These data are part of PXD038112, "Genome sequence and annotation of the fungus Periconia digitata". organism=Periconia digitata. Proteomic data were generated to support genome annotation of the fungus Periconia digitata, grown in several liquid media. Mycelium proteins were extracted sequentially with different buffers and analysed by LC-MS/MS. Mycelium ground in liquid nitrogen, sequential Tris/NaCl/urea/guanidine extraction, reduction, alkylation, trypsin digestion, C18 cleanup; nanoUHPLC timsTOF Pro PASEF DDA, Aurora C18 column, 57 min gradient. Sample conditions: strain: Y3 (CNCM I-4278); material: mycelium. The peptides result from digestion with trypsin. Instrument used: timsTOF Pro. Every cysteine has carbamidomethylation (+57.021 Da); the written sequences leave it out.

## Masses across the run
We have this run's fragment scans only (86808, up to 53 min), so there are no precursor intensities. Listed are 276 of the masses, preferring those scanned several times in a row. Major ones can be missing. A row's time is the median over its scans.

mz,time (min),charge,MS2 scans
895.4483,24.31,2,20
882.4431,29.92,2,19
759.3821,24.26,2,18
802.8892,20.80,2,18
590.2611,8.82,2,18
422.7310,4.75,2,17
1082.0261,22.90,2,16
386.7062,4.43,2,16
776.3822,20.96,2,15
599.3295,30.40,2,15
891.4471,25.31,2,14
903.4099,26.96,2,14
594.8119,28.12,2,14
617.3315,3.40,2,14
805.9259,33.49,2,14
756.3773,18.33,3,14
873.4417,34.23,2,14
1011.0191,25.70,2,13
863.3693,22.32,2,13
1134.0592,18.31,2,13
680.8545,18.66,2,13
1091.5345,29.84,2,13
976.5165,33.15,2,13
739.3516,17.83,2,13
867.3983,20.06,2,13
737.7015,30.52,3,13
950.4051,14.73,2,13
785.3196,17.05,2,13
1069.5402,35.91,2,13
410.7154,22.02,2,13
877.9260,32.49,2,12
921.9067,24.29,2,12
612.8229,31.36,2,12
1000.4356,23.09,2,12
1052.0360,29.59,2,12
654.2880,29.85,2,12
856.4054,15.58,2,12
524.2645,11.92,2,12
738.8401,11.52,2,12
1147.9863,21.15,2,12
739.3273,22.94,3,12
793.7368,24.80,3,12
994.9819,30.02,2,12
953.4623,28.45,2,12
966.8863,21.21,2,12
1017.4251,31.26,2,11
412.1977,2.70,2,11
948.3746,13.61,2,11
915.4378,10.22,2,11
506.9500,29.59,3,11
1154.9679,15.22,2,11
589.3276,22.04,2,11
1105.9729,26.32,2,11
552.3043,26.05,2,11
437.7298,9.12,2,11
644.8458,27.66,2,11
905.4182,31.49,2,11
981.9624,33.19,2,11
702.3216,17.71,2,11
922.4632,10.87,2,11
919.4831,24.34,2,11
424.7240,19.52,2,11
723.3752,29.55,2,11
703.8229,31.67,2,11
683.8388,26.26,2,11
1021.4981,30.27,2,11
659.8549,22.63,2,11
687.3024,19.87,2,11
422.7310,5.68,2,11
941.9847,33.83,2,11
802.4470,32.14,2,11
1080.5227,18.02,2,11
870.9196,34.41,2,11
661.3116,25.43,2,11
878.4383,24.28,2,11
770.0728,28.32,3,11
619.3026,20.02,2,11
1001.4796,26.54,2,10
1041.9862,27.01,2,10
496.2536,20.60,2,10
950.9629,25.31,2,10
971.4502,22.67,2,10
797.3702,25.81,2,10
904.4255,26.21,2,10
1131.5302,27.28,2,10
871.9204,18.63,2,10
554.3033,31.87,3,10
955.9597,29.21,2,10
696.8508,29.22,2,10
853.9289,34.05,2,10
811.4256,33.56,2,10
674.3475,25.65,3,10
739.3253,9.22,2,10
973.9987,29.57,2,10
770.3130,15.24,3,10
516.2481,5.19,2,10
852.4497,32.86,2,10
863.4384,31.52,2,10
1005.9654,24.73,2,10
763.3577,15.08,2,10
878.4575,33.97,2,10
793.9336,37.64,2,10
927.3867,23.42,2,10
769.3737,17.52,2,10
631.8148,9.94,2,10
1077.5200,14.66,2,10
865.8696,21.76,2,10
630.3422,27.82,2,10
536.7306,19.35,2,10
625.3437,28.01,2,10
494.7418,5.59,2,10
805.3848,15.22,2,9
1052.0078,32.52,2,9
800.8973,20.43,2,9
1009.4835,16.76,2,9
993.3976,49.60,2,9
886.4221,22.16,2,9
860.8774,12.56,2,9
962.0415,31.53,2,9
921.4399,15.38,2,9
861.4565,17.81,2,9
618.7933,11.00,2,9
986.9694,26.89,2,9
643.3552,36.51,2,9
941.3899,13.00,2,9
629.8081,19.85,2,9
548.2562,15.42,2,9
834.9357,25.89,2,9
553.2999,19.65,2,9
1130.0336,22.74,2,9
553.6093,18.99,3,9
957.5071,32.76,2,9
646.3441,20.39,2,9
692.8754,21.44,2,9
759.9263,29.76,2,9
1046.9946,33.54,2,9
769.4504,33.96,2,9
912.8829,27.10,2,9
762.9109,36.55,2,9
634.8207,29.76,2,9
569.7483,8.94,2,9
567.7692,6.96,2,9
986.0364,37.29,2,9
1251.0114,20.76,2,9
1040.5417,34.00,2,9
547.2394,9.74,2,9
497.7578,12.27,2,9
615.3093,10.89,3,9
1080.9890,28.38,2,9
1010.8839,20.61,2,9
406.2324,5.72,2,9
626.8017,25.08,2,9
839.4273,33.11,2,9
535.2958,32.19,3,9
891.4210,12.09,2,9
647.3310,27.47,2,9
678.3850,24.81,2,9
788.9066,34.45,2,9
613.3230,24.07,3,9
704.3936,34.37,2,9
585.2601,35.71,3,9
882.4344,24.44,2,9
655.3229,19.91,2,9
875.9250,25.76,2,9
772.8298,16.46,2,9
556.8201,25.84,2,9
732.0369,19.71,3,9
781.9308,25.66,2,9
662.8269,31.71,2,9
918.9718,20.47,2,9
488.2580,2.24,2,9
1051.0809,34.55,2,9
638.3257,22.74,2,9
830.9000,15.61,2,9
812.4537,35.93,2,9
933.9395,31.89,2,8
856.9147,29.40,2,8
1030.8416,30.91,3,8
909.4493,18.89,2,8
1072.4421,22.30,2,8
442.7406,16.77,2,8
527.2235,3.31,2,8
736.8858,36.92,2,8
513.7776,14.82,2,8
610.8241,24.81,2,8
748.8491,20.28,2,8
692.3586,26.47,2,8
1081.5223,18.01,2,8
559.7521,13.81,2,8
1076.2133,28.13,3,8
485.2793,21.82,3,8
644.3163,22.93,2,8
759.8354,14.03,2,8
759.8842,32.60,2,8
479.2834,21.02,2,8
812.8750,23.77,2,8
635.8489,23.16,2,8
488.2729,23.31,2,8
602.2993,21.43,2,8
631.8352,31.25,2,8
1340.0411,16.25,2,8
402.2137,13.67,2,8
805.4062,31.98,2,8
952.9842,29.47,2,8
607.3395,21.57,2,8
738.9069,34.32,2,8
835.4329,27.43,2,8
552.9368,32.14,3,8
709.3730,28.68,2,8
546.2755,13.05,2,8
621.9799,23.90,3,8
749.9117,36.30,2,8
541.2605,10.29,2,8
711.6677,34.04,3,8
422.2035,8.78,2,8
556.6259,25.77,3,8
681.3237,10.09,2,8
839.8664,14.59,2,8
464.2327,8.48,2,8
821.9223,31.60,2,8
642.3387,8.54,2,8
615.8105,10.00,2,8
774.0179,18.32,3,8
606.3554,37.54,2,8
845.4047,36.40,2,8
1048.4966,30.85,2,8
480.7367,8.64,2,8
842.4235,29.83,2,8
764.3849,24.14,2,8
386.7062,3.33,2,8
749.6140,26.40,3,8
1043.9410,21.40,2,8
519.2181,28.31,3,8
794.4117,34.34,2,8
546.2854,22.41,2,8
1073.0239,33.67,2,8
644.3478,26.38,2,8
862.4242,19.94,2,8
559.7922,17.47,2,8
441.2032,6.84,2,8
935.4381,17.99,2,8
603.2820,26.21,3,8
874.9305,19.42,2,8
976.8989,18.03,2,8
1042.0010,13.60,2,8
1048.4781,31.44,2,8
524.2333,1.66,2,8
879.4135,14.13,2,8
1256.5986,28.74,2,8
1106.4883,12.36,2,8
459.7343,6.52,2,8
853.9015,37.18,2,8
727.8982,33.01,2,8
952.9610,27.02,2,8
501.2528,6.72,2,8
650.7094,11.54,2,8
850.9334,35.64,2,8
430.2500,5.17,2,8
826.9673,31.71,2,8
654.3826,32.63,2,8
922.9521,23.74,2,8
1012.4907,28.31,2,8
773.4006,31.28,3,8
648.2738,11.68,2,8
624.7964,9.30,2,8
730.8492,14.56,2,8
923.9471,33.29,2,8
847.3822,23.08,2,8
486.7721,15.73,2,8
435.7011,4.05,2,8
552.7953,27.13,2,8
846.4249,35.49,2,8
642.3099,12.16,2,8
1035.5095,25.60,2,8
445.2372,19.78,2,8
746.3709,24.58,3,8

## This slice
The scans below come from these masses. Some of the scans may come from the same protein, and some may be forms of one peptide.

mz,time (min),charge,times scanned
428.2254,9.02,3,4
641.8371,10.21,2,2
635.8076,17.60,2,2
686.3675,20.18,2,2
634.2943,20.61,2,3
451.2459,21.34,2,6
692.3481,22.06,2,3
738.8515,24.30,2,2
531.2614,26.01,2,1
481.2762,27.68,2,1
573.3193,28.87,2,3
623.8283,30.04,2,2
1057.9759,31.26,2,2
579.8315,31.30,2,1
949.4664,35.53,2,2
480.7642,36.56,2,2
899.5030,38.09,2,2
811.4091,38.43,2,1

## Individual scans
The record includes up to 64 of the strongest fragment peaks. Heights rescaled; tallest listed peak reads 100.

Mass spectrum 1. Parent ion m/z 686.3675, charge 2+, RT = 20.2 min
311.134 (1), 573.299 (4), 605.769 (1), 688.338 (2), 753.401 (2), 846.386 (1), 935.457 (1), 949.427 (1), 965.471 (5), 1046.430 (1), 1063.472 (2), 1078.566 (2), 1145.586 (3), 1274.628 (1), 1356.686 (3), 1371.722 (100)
Sequence: SNRPLANPDLFK [75%] or something else [25%]
Protein: CUE domain-containing protein (PDIGIT_LOCUS131, A0A9W4U2E6), if the peptide is right
Assigned peaks:
- b7, 753.401
- b9, 965.471
- b10, 1078.566

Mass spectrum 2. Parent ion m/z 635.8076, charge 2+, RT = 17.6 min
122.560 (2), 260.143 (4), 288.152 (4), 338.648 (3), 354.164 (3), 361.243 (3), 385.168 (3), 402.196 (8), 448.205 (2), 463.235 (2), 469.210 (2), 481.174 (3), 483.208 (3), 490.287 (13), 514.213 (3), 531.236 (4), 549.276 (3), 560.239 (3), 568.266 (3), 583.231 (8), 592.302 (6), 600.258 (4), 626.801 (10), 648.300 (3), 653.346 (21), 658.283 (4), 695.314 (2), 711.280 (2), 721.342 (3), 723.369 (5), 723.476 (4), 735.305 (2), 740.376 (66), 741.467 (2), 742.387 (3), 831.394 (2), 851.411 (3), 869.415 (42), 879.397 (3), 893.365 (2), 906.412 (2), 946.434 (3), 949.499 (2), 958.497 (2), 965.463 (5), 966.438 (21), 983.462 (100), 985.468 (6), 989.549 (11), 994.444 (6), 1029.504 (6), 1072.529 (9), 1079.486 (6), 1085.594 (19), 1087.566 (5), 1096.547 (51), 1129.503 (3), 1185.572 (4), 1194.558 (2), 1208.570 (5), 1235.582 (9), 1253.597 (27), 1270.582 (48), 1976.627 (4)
Sequence: SSLNESYETLK [99%]
Protein: V-type proton ATPase subunit a (PDIGIT_LOCUS3810, A0A9W4U7K6)
Assigned peaks:
- y3, 361.243
- y4, 490.287
- y5, 653.346
- y6, 740.376
- y7, 869.415
- y8, 983.462
- y9, 1096.547
- y10^2+, 592.302
- b3, 288.152
- b4, 402.196
- b5, 531.236
- y7-18, 851.411
- y8-18, 965.463
- y8-17, 966.438
- b4-17, 385.168
- b5-17, 514.213
- b6-18, 600.258
- precursor-18^2+, 626.801

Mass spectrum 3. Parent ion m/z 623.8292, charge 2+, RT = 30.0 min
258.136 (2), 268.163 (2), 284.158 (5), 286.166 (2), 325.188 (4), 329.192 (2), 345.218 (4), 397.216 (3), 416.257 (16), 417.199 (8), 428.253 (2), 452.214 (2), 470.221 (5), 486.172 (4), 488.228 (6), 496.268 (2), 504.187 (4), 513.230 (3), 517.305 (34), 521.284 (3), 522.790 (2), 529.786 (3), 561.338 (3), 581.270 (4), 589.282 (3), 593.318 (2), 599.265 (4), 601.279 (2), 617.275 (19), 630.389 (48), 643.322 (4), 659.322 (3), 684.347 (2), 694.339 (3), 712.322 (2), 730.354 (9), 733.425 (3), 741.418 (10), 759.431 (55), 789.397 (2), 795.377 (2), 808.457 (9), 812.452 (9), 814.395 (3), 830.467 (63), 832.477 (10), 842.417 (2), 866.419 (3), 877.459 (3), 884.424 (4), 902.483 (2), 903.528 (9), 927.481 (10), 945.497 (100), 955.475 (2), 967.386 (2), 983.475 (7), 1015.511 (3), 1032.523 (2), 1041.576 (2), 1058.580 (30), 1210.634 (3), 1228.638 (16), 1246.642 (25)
Sequence: STLDAELTAIGR [99%]
Protein: V-type proton ATPase subunit a (PDIGIT_LOCUS3810, A0A9W4U7K6)
Assigned peaks:
- y3, 345.218
- y4, 416.257
- y5, 517.305
- y6, 630.389
- y7, 759.431
- y8, 830.467
- y9, 945.497
- y10, 1058.580
- y10^2+, 529.786
- b4, 417.199
- b5, 488.228
- b6, 617.275
- b7, 730.354
- b10, 1015.511
- y7-18, 741.418
- y8-18, 812.452
- y9-18, 927.481
- y10-17^2+, 521.284
- b3-18, 284.158
- b5-18, 470.221
- b6-18, 599.265
- b9-18, 884.424
- a6, 589.282

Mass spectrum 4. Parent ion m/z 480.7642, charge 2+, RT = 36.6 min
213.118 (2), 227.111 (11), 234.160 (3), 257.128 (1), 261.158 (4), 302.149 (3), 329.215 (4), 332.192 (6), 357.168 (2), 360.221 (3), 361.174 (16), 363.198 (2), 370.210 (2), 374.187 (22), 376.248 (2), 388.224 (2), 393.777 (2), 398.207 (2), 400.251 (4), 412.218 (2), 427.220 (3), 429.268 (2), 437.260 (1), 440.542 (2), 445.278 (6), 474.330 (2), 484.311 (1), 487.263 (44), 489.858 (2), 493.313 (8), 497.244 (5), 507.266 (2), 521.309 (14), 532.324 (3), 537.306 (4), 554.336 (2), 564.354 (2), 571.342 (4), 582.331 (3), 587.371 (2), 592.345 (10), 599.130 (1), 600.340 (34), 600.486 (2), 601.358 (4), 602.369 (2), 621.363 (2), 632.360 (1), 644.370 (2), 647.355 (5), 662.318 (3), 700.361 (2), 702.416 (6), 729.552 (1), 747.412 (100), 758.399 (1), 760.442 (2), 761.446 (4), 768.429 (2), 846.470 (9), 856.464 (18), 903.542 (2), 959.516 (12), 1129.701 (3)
Sequence: NVFIIFAH [98%]
Protein: V-type proton ATPase subunit a (PDIGIT_LOCUS3810, A0A9W4U7K6)
Assigned peaks:
- y2, 227.111
- y3, 374.187
- y4, 487.263
- y5, 600.340
- y6, 747.412
- y7, 846.470
- internal-FI, 261.158
- internal-IFA, 332.192
- internal-IIFA, 445.278
- internal-FIIF, 521.309

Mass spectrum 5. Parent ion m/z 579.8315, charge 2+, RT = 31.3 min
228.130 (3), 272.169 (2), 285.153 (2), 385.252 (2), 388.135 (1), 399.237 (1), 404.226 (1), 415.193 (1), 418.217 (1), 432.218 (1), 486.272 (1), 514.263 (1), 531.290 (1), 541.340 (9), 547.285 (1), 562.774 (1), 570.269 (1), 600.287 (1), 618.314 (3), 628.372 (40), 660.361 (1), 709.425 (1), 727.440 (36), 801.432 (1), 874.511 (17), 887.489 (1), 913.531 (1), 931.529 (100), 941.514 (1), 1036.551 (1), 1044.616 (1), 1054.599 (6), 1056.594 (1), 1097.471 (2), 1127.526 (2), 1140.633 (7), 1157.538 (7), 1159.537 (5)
Sequence: NIGFVSGVIPR [99%]
Protein: V-type proton ATPase subunit a (PDIGIT_LOCUS3810, A0A9W4U7K6)
Assigned peaks:
- y2, 272.169
- y3, 385.252
- y5, 541.340
- y6, 628.372
- y7, 727.440
- y8, 874.511
- y9, 931.529
- y10, 1044.616
- b2, 228.130
- b3, 285.153
- b4, 432.218
- b5, 531.290
- b6, 618.314
- b9, 887.489
- y7-18, 709.425
- b4-17, 415.193
- b5-17, 514.263
- a4, 404.226

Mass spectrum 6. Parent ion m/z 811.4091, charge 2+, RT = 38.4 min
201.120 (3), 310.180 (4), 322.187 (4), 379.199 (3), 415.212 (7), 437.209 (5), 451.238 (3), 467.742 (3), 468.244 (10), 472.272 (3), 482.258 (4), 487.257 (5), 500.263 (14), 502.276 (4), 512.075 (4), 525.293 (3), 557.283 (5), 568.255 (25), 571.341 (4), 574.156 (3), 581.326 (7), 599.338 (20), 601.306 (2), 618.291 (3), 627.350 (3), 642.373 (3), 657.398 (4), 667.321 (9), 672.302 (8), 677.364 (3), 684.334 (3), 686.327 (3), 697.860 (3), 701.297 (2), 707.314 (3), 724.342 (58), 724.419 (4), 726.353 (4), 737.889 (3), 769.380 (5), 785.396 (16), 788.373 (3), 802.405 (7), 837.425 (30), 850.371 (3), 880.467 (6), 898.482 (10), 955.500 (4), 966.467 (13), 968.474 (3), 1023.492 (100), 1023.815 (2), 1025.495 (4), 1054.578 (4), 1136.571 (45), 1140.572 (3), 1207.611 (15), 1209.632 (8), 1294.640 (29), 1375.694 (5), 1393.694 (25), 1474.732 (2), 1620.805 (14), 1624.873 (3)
Sequence: EVVSALGELGVMDFR [99%]
Protein: V-type proton ATPase subunit a (PDIGIT_LOCUS3810, A0A9W4U7K6)
Assigned peaks:
- y2, 322.187
- y3, 437.209
- y4, 568.255
- y5, 667.321
- y6, 724.342
- y7, 837.425
- y8, 966.467
- y9, 1023.492
- y10, 1136.571
- y11, 1207.611
- y12, 1294.640
- y13, 1393.694
- b4, 415.212
- b6, 599.338
- b8, 785.396
- b9, 898.482
- b10, 955.500
- b11, 1054.578
- y6-17, 707.314
- y13-18, 1375.694
- y14-18^2+, 737.889
- b3-18, 310.180
- b5-18, 468.244
- b6-18, 581.326
- b9-18, 880.467
- a2, 201.120
- a6, 571.341
- precursor-18^2+, 802.405

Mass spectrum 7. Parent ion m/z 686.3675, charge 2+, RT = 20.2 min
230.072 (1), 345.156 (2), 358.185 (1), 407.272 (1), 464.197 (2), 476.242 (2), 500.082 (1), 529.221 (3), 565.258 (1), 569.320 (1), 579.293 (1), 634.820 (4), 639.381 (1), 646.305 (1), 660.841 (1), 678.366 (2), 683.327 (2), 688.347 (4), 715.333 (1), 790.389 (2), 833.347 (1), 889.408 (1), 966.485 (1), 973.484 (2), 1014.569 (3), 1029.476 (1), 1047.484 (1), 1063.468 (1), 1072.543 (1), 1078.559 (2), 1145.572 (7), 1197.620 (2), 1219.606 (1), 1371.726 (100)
Sequence: SNRPLANPDLFK [40%] or something else [60%]
Protein: CUE domain-containing protein (PDIGIT_LOCUS131, A0A9W4U2E6), if the peptide is right
Assigned peaks:
- y3, 407.272
- y9, 1014.569
- b3, 358.185
- b10, 1078.559

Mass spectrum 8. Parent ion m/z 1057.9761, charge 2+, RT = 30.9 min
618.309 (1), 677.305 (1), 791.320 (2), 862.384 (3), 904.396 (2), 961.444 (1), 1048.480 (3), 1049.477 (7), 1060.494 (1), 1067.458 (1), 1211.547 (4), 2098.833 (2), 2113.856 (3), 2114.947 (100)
Sequence: ISESMGADLYSVDENSELR [90%]
Protein: V-type proton ATPase subunit a (PDIGIT_LOCUS3810, A0A9W4U7K6)
Assigned peaks:
- y5, 618.309
- y7, 862.384
- y8, 961.444
- y9, 1048.480
- y10, 1211.547
- b8, 791.320
- b9, 904.396
- b10, 1067.458
- precursor-17^2+, 1049.477

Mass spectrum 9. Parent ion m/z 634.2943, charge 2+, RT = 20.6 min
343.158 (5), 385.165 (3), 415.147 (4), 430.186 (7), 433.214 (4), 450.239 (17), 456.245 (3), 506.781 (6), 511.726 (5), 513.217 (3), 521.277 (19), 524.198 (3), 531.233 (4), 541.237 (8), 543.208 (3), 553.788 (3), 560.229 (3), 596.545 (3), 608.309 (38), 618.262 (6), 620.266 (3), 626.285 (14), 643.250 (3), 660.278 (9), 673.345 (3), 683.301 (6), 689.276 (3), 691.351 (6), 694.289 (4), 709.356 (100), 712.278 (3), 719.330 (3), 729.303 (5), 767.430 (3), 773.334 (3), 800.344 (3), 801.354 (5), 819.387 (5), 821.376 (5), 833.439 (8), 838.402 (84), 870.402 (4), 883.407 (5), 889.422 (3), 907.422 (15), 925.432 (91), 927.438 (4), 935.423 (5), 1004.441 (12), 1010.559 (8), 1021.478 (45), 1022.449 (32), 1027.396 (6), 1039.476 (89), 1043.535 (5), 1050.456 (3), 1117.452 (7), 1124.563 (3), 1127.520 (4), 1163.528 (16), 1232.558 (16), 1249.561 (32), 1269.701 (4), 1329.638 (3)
Sequence: DLNSETSAFQR [99%]
Protein: V-type proton ATPase subunit a (PDIGIT_LOCUS3810, A0A9W4U7K6)
Assigned peaks:
- y3, 450.239
- y4, 521.277
- y5, 608.309
- y6, 709.356
- y7, 838.402
- y8, 925.432
- y9, 1039.476
- b3, 343.158
- b4, 430.186
- b6, 660.278
- y3-17, 433.214
- y6-18, 691.351
- y7-17, 821.376
- y8-18, 907.422
- y9-18, 1021.478
- y9-17, 1022.449
- y9-17^2+, 511.726
- b6-17, 643.250
- b7-18, 729.303
- b8-18, 800.344

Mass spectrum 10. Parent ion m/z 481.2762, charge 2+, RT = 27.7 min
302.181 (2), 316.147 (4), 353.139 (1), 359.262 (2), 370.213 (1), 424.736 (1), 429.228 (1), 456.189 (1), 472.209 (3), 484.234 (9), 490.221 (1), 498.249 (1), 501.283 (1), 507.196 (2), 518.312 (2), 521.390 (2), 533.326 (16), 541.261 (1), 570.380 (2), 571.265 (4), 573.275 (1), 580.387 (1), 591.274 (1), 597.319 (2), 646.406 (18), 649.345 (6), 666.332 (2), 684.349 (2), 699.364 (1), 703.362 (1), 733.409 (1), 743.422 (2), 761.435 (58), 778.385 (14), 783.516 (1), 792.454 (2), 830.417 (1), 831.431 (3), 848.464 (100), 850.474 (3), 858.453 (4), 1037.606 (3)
Sequence: LSDLSSVLK [99%]
Protein: V-type proton ATPase subunit a (PDIGIT_LOCUS3810, A0A9W4U7K6)
Assigned peaks:
- y3, 359.262
- y5, 533.326
- y6, 646.406
- y7, 761.435
- y8, 848.464
- y8^2+, 424.736
- b3, 316.147
- b4, 429.228
- y7-18, 743.422
- y8-17, 831.431
- b5-18, 498.249
- b7-18, 684.349

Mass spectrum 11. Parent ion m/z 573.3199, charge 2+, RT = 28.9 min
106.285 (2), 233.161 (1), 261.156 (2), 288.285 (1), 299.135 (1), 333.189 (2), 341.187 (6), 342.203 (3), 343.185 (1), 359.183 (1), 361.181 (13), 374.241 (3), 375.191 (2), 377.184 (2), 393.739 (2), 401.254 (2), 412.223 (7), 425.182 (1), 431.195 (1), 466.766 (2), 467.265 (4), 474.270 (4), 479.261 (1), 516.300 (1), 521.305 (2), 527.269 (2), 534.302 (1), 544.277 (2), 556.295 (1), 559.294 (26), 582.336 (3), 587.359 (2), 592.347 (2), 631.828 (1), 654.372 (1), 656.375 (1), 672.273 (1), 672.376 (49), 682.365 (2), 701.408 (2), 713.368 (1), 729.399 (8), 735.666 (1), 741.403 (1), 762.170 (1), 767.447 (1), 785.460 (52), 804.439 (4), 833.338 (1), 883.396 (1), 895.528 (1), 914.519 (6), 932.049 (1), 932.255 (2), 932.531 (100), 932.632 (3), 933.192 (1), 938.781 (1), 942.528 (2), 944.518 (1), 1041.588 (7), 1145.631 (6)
Against scan 4, the neutral mass is about 185.11 Da heavier. Shifted by that mass: that scan's y2 to 412.223 (y4 here), y3 to 559.294 (y5 here), y4 to 672.376 (y6 here), y5 to 785.460 (y7 here), y6 to 932.531 (y8 here).
Sequence: NVFIIFAHGK [99%]
Protein: V-type proton ATPase subunit a (PDIGIT_LOCUS3810, A0A9W4U7K6)
Assigned peaks:
- y3, 341.187
- y4, 412.223
- y5, 559.294
- y6, 672.376
- y7, 785.460
- y8, 932.531
- y8^2+, 466.766
- y9^2+, 516.300
- b3, 361.181
- b4, 474.270
- b5, 587.359
- b8, 942.528
- a3, 333.189
- a8, 914.519
- precursor, 1145.631
- internal-FI-28, 233.161
- internal-FI, 261.156
- internal-FII, 374.241
- internal-FIIF, 521.305

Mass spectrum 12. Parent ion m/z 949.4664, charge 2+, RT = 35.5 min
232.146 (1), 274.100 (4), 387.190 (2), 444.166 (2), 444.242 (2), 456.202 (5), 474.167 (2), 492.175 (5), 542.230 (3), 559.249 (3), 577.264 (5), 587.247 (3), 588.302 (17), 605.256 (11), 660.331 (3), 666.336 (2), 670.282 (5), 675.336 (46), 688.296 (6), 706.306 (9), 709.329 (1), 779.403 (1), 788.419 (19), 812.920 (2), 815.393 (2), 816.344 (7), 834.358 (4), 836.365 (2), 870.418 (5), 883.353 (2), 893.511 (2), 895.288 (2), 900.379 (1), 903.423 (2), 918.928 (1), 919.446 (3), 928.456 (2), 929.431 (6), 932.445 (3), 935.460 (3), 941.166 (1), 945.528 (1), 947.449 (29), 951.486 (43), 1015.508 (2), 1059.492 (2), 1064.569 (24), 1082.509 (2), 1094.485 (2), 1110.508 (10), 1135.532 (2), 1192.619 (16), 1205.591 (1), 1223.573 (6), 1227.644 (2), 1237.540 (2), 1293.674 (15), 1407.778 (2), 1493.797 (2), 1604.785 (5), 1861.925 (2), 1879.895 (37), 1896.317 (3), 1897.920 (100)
Sequence: SADMSLTQLYISNEIGR [99%]
Protein: V-type proton ATPase subunit a (PDIGIT_LOCUS3810, A0A9W4U7K6)
Assigned peaks:
- y5, 588.302
- y6, 675.336
- y7, 788.419
- y8, 951.486
- y9, 1064.569
- y10, 1192.619
- y11, 1293.674
- y13, 1493.797
- y14^2+, 812.920
- y15^2+, 870.418
- b3, 274.100
- b5, 492.175
- b6, 605.256
- b7, 706.306
- b8, 834.358
- b9, 947.449
- b10, 1110.508
- b5-18, 474.167
- b6-18, 587.247
- b7-18, 688.296
- b8-18, 816.344
- b9-18, 929.431
- b11-18, 1205.591
- a6, 577.264
- a9, 919.446
- a10, 1082.509
- precursor, 1897.920

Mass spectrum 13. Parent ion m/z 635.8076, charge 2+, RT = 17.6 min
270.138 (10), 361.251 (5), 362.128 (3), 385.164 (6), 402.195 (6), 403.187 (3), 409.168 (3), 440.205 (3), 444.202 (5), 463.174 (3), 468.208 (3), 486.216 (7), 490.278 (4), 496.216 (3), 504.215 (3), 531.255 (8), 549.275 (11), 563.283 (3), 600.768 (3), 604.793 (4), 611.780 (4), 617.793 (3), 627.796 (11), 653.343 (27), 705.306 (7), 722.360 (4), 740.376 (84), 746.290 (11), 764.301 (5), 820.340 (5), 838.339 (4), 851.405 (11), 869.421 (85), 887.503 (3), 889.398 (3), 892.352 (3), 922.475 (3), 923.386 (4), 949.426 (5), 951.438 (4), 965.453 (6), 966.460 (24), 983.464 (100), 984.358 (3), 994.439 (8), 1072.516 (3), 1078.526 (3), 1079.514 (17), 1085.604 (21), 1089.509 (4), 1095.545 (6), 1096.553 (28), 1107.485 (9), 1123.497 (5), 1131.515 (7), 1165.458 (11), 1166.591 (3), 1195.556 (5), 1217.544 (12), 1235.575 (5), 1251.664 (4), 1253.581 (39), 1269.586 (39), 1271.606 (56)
The same precursor as scan 2 and at about the same time. The peaks in common include that scan's b4, y3, y4, y5, y6, y7, y8 and y9.
Sequence: SSLNESYETLK [99%]
Protein: V-type proton ATPase subunit a (PDIGIT_LOCUS3810, A0A9W4U7K6)
Assigned peaks:
- y3, 361.251
- y4, 490.278
- y5, 653.343
- y6, 740.376
- y7, 869.421
- y8, 983.464
- y9, 1096.553
- b4, 402.195
- y6-18, 722.360
- y7-18, 851.405
- y8-18, 965.453
- y9-18, 1078.526
- y9-17, 1079.514
- b3-18, 270.138
- b4-17, 385.164
- b7-17, 764.301
- b8-18, 892.352
- b10-17, 1107.485

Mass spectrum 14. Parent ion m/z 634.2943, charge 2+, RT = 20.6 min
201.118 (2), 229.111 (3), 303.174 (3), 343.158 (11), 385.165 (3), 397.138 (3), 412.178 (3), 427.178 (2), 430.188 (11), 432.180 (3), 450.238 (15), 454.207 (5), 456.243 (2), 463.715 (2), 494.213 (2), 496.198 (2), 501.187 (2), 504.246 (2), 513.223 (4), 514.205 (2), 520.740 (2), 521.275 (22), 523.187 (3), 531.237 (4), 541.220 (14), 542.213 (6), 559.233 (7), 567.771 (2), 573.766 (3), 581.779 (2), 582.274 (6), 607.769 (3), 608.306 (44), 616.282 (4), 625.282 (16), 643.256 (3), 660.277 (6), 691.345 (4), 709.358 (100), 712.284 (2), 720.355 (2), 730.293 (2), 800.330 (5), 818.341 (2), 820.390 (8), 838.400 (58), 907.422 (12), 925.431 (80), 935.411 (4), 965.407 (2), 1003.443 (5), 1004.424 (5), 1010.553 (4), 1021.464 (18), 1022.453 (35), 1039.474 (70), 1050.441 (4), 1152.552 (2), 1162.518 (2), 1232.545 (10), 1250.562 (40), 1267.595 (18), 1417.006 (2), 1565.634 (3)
The same precursor as scan 9 and at about the same time. Recurring here: scan 9's b6, y3, y4, y5, y6, y7, y8 and y9.
Sequence: DLNSETSAFQR [99%]
Protein: V-type proton ATPase subunit a (PDIGIT_LOCUS3810, A0A9W4U7K6)
Assigned peaks:
- y2, 303.174
- y3, 450.238
- y4, 521.275
- y5, 608.306
- y6, 709.358
- y7, 838.400
- y8, 925.431
- y9, 1039.474
- y10, 1152.552
- b3, 343.158
- b4, 430.188
- b5, 559.233
- b6, 660.277
- b8, 818.341
- b9, 965.407
- y4-17, 504.246
- y6-18, 691.345
- y7-18, 820.390
- y8-18, 907.422
- y8-18^2+, 454.207
- y9-18, 1021.464
- y9-17, 1022.453
- y10-18^2+, 567.771
- b4-18, 412.178
- b5-18, 541.220
- b5-17, 542.213
- b6-17, 643.256
- b7-17, 730.293
- b8-18, 800.330
- a2, 201.118
- a5, 531.237
- precursor-18^2+, 625.282

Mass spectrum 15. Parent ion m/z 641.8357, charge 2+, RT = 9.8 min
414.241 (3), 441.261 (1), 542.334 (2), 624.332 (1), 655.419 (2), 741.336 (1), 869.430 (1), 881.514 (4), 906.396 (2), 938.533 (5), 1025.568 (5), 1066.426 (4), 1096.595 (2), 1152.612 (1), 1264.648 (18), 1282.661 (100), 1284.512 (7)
Sequence: EGASGPELKPAAR [99%]
Protein: CUE domain-containing protein (PDIGIT_LOCUS131, A0A9W4U2E6)
Assigned peaks:
- y4, 414.241
- y5, 542.334
- y6, 655.419
- y8, 881.514
- y8^2+, 441.261
- y9, 938.533
- y10, 1025.568
- y11, 1096.595
- b8, 741.336
- b9, 869.430
- precursor, 1282.661

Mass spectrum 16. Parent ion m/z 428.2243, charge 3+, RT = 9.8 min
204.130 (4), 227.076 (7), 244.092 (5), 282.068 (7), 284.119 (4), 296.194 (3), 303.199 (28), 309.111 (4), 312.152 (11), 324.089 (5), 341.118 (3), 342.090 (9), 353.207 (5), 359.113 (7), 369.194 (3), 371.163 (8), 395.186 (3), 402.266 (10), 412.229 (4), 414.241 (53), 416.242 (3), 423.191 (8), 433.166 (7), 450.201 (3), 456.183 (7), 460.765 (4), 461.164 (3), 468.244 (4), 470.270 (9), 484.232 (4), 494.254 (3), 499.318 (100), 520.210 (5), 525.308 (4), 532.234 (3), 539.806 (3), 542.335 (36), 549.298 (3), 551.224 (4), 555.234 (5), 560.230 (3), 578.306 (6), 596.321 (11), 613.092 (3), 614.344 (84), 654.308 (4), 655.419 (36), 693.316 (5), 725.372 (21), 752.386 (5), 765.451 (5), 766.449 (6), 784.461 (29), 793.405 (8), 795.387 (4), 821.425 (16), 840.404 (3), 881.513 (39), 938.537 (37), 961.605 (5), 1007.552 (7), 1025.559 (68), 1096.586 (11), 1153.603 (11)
Same neutral mass as scan 15, at another charge and at about the same time. The peaks in common include that scan's y4, y5, y6, y8, y9 and y10.
Sequence: EGASGPELKPAAR [99%]
Protein: CUE domain-containing protein (PDIGIT_LOCUS131, A0A9W4U2E6)
Assigned peaks:
- y4, 414.241
- y5, 542.335
- y6, 655.419
- y7, 784.461
- y8, 881.513
- y9, 938.537
- y10, 1025.559
- y5-17, 525.308
- y7-18, 766.449
- y9-18^2+, 460.765
- y10-18, 1007.552
- y11-18^2+, 539.806
- internal-GPE, 284.119
Probable second peptide in the scan: DQDPVVGK/2 at m/z 429.22, with b2 244.092, y3 303.199, y4 402.266, y5 499.318, b5 555.234, y6 614.344, b6 654.308

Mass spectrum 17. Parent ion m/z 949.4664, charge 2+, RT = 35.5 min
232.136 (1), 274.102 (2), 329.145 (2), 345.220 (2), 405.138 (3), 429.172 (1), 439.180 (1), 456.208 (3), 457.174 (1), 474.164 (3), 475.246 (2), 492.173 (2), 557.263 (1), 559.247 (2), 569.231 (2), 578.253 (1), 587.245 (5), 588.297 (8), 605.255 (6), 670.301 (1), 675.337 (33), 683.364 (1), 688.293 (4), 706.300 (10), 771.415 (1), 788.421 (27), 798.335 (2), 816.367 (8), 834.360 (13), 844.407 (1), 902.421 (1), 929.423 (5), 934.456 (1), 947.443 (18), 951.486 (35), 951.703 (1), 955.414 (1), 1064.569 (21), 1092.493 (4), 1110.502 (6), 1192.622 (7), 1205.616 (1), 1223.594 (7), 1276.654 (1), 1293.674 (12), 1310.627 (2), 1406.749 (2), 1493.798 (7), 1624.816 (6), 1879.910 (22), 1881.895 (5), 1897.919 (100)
Same precursor as scan 12 and at about the same time. The peaks in common include scan 12's b10, y6, y7, y8, y9, y10, y11 and y13.
Sequence: SADMSLTQLYISNEIGR [99%]
Protein: V-type proton ATPase subunit a (PDIGIT_LOCUS3810, A0A9W4U7K6)
Assigned peaks:
- y2, 232.136
- y3, 345.220
- y6, 675.337
- y7, 788.421
- y8, 951.486
- y9, 1064.569
- y10, 1192.622
- y11, 1293.674
- y12, 1406.749
- y13, 1493.798
- y14, 1624.816
- b3, 274.102
- b4, 405.138
- b5, 492.173
- b6, 605.255
- b7, 706.300
- b8, 834.360
- b9, 947.443
- b10, 1110.502
- b11, 1223.594
- b12, 1310.627
- y8-17, 934.456
- y10-17^2+, 588.297
- y11-17, 1276.654
- b5-18, 474.164
- b6-18, 587.245
- b7-18, 688.293
- b9-18, 929.423
- b10-18, 1092.493
- precursor, 1897.919

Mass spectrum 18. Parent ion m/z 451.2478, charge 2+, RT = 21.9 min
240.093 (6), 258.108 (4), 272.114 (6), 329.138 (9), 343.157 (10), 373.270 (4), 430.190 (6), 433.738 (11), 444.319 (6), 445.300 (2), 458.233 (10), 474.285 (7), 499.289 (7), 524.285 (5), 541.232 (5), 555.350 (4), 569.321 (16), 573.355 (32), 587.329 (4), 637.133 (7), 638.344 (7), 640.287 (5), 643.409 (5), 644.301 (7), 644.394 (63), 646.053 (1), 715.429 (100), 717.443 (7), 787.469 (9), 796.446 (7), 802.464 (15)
Sequence: DAAAEALLK [85%] or something else [15%]
Protein: CUE domain-containing protein (PDIGIT_LOCUS131, A0A9W4U2E6)
Assigned peaks:
- y4, 444.319
- y5, 573.355
- y6, 644.394
- y7, 715.429
- b3, 258.108
- b4, 329.138
- y5-18, 555.350
- b3-18, 240.093
- internal-AAAE, 343.157

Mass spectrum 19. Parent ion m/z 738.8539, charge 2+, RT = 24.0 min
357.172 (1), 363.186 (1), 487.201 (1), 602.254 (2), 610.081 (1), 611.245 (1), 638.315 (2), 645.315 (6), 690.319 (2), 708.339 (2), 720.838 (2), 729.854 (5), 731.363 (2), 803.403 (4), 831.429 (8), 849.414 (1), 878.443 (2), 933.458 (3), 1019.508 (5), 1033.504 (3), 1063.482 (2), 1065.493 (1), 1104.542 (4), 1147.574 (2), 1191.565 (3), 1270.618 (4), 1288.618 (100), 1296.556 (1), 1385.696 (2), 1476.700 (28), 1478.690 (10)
Sequence: TSPSATEIDELADK [90%]
Protein: V-type proton ATPase subunit a (PDIGIT_LOCUS3810, A0A9W4U7K6)
Assigned peaks:
- y6, 690.319
- y7, 803.403
- y9, 1033.504
- y10, 1104.542
- y11, 1191.565
- y12, 1288.618
- y12-18, 1270.618
- precursor-18^2+, 729.854
- precursor, 1476.700
- internal-PSAT, 357.172
- internal-EIDE, 487.201

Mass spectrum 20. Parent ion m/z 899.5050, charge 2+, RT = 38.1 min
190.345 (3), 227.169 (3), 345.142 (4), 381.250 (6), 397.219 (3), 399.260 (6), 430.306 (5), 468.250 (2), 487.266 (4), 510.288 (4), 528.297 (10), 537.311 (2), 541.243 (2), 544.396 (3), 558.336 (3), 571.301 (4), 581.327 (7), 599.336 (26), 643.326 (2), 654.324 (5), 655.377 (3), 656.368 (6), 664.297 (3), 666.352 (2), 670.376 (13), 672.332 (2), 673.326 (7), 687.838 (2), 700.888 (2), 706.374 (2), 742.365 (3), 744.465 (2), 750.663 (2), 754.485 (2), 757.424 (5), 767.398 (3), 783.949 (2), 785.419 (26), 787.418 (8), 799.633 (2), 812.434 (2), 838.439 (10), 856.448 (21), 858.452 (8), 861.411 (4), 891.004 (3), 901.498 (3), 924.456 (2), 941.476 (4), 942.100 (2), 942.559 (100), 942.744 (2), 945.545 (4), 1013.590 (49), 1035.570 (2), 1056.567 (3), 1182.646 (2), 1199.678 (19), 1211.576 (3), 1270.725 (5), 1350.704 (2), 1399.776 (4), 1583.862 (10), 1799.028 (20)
Sequence: TLIAEAWAPTNSLGLIK [99%]
Protein: V-type proton ATPase subunit a (PDIGIT_LOCUS3810, A0A9W4U7K6)
Assigned peaks:
- y4, 430.306
- y7, 744.465
- y9, 942.559
- y10, 1013.590
- y11, 1199.678
- y12, 1270.725
- y13, 1399.776
- y15, 1583.862
- b4, 399.260
- b5, 528.297
- b6, 599.336
- b7, 785.419
- b8, 856.448
- y11-17, 1182.646
- b4-18, 381.250
- b5-18, 510.288
- b6-18, 581.327
- b7-18, 767.398
- b8-18, 838.439
- b13-18, 1350.704
- a7, 757.424
- precursor-17^2+, 891.004

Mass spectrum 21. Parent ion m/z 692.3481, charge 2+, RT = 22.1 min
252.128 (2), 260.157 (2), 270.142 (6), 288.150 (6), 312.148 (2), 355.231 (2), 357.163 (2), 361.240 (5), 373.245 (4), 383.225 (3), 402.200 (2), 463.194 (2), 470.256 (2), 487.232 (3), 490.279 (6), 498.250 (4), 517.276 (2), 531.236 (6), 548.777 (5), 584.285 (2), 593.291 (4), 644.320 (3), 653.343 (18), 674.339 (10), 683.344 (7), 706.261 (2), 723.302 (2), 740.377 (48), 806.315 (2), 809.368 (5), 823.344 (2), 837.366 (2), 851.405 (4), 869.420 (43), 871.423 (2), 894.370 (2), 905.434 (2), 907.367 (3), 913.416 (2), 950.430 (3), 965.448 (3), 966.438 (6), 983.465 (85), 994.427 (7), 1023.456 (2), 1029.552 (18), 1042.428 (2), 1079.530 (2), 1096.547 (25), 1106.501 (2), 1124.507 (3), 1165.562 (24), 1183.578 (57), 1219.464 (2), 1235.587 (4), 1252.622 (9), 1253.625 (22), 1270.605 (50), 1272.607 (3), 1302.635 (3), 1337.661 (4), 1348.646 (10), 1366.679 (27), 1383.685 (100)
Compared with scan 2, the neutral mass is about 113.08 Da heavier. Recurring here: scan 2's y3, y4, y5, y6, y7, y8 and y9. Moved by the same mass: that scan's b5 to 644.320 (b6 here).
Sequence: ISSLNESYETLK [99%]
Protein: V-type proton ATPase subunit a (PDIGIT_LOCUS3810, A0A9W4U7K6)
Assigned peaks:
- y3, 361.240
- y4, 490.279
- y5, 653.343
- y6, 740.377
- y7, 869.420
- y8, 983.465
- y9, 1096.547
- y9^2+, 548.777
- y10, 1183.578
- y11, 1270.605
- b3, 288.150
- b6, 644.320
- b9, 1023.456
- b10, 1124.507
- y7-18, 851.405
- y8-18, 965.448
- y8-17, 966.438
- y9-17, 1079.530
- y10-18, 1165.562
- b3-18, 270.142
- b4-18, 383.225
- b5-17, 498.250
- b10-18, 1106.501
- a3, 260.157
- precursor-18^2+, 683.344
- precursor, 1383.685

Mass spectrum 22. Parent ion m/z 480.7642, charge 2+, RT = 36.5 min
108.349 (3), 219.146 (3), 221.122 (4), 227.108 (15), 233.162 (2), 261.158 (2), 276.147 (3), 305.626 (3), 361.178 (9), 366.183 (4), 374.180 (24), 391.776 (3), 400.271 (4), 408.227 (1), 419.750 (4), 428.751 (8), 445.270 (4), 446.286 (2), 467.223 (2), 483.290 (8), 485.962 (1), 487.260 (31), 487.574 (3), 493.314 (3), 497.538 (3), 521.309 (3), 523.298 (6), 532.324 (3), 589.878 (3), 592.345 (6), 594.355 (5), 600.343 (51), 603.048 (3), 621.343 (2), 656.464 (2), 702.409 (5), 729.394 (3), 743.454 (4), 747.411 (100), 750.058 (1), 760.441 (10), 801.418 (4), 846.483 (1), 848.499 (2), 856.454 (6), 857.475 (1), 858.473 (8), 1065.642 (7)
The same precursor as scan 4 and at about the same time. Shared peaks include that scan's y2, y3, y4, y5, y6 and y7.
Sequence: NVFIIFAH [99%]
Protein: V-type proton ATPase subunit a (PDIGIT_LOCUS3810, A0A9W4U7K6)
Assigned peaks:
- y2, 227.108
- y3, 374.180
- y4, 487.260
- y5, 600.343
- y6, 747.411
- y7, 846.483
- b3, 361.178
- internal-FI-28, 233.162
- internal-FI, 261.158
- internal-FIIF, 521.309

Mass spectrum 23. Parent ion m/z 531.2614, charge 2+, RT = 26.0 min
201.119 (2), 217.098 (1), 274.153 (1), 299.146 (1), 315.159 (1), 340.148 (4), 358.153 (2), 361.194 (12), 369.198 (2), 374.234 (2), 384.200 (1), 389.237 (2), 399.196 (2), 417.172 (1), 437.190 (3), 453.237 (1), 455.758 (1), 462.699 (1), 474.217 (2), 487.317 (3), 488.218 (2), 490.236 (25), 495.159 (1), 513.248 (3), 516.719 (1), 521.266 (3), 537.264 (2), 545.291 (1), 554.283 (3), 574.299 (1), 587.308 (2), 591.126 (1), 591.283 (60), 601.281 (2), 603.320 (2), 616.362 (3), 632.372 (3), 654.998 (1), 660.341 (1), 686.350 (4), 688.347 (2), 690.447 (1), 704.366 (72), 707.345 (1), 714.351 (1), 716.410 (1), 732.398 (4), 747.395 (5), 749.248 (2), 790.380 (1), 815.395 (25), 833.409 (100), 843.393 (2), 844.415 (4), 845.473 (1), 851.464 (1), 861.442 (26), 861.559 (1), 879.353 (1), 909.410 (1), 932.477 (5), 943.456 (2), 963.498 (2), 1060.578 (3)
Sequence: EVELTEWR [99%]
Protein: V-type proton ATPase subunit a (PDIGIT_LOCUS3810, A0A9W4U7K6)
Assigned peaks:
- y2, 361.194
- y3, 490.236
- y4, 591.283
- y5, 704.366
- y6, 833.409
- y7, 932.477
- y5-18, 686.350
- y6-18, 815.395
- b3-18, 340.148
- a2, 201.119
- internal-TEW, 417.172
Probable second peptide in the scan: SINMEILNK/2 at m/z 531.28, with y3 374.234, y4 487.317, y5 616.362, y6 747.395, y7 861.442

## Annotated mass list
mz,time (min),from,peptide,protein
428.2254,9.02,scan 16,EGASGPELKPAAR,CUE domain-containing protein (A0A9W4U2E6)
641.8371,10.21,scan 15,EGASGPELKPAAR,CUE domain-containing protein (A0A9W4U2E6)
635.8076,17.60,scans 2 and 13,SSLNESYETLK,V-type proton ATPase subunit a (A0A9W4U7K6)
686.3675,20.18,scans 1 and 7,SNRPLANPDLFK (uncertain),"CUE domain-containing protein (A0A9W4U2E6), if the peptide is right"
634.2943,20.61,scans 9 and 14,DLNSETSAFQR,V-type proton ATPase subunit a (A0A9W4U7K6)
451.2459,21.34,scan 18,DAAAEALLK,CUE domain-containing protein (A0A9W4U2E6)
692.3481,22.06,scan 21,ISSLNESYETLK,V-type proton ATPase subunit a (A0A9W4U7K6)
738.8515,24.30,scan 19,TSPSATEIDELADK,V-type proton ATPase subunit a (A0A9W4U7K6)
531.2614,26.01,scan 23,EVELTEWR,V-type proton ATPase subunit a (A0A9W4U7K6)
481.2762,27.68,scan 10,LSDLSSVLK,V-type proton ATPase subunit a (A0A9W4U7K6)
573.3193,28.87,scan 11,NVFIIFAHGK,V-type proton ATPase subunit a (A0A9W4U7K6)
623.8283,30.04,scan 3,STLDAELTAIGR,V-type proton ATPase subunit a (A0A9W4U7K6)
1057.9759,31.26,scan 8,ISESMGADLYSVDENSELR,V-type proton ATPase subunit a (A0A9W4U7K6)
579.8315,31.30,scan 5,NIGFVSGVIPR,V-type proton ATPase subunit a (A0A9W4U7K6)
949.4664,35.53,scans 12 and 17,SADMSLTQLYISNEIGR,V-type proton ATPase subunit a (A0A9W4U7K6)
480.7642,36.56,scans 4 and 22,NVFIIFAH,V-type proton ATPase subunit a (A0A9W4U7K6)
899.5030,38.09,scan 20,TLIAEAWAPTNSLGLIK,V-type proton ATPase subunit a (A0A9W4U7K6)
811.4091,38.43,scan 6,EVVSALGELGVMDFR,V-type proton ATPase subunit a (A0A9W4U7K6)

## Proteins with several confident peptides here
- Scans 2, 3, 4, 5, 6, 8, 9, 10, 11, 12, 13, 14, 17, 19, 20, 21, 22 and 23: 14 peptides of V-type proton ATPase subunit a (PDIGIT_LOCUS3810, A0A9W4U7K6). These scans cover residues 11-53, 94-107, 115-126, 129-136, 189-199, 240-249, 258-276, 287-295, 299-310 and 340-356 of its 862 residues.
- Scans 15, 16 and 18: 2 peptides of CUE domain-containing protein (PDIGIT_LOCUS131, A0A9W4U2E6). These scans cover residues 410-422 and 430-438 of its 441 residues. Scans 1 and 7 may belong here too.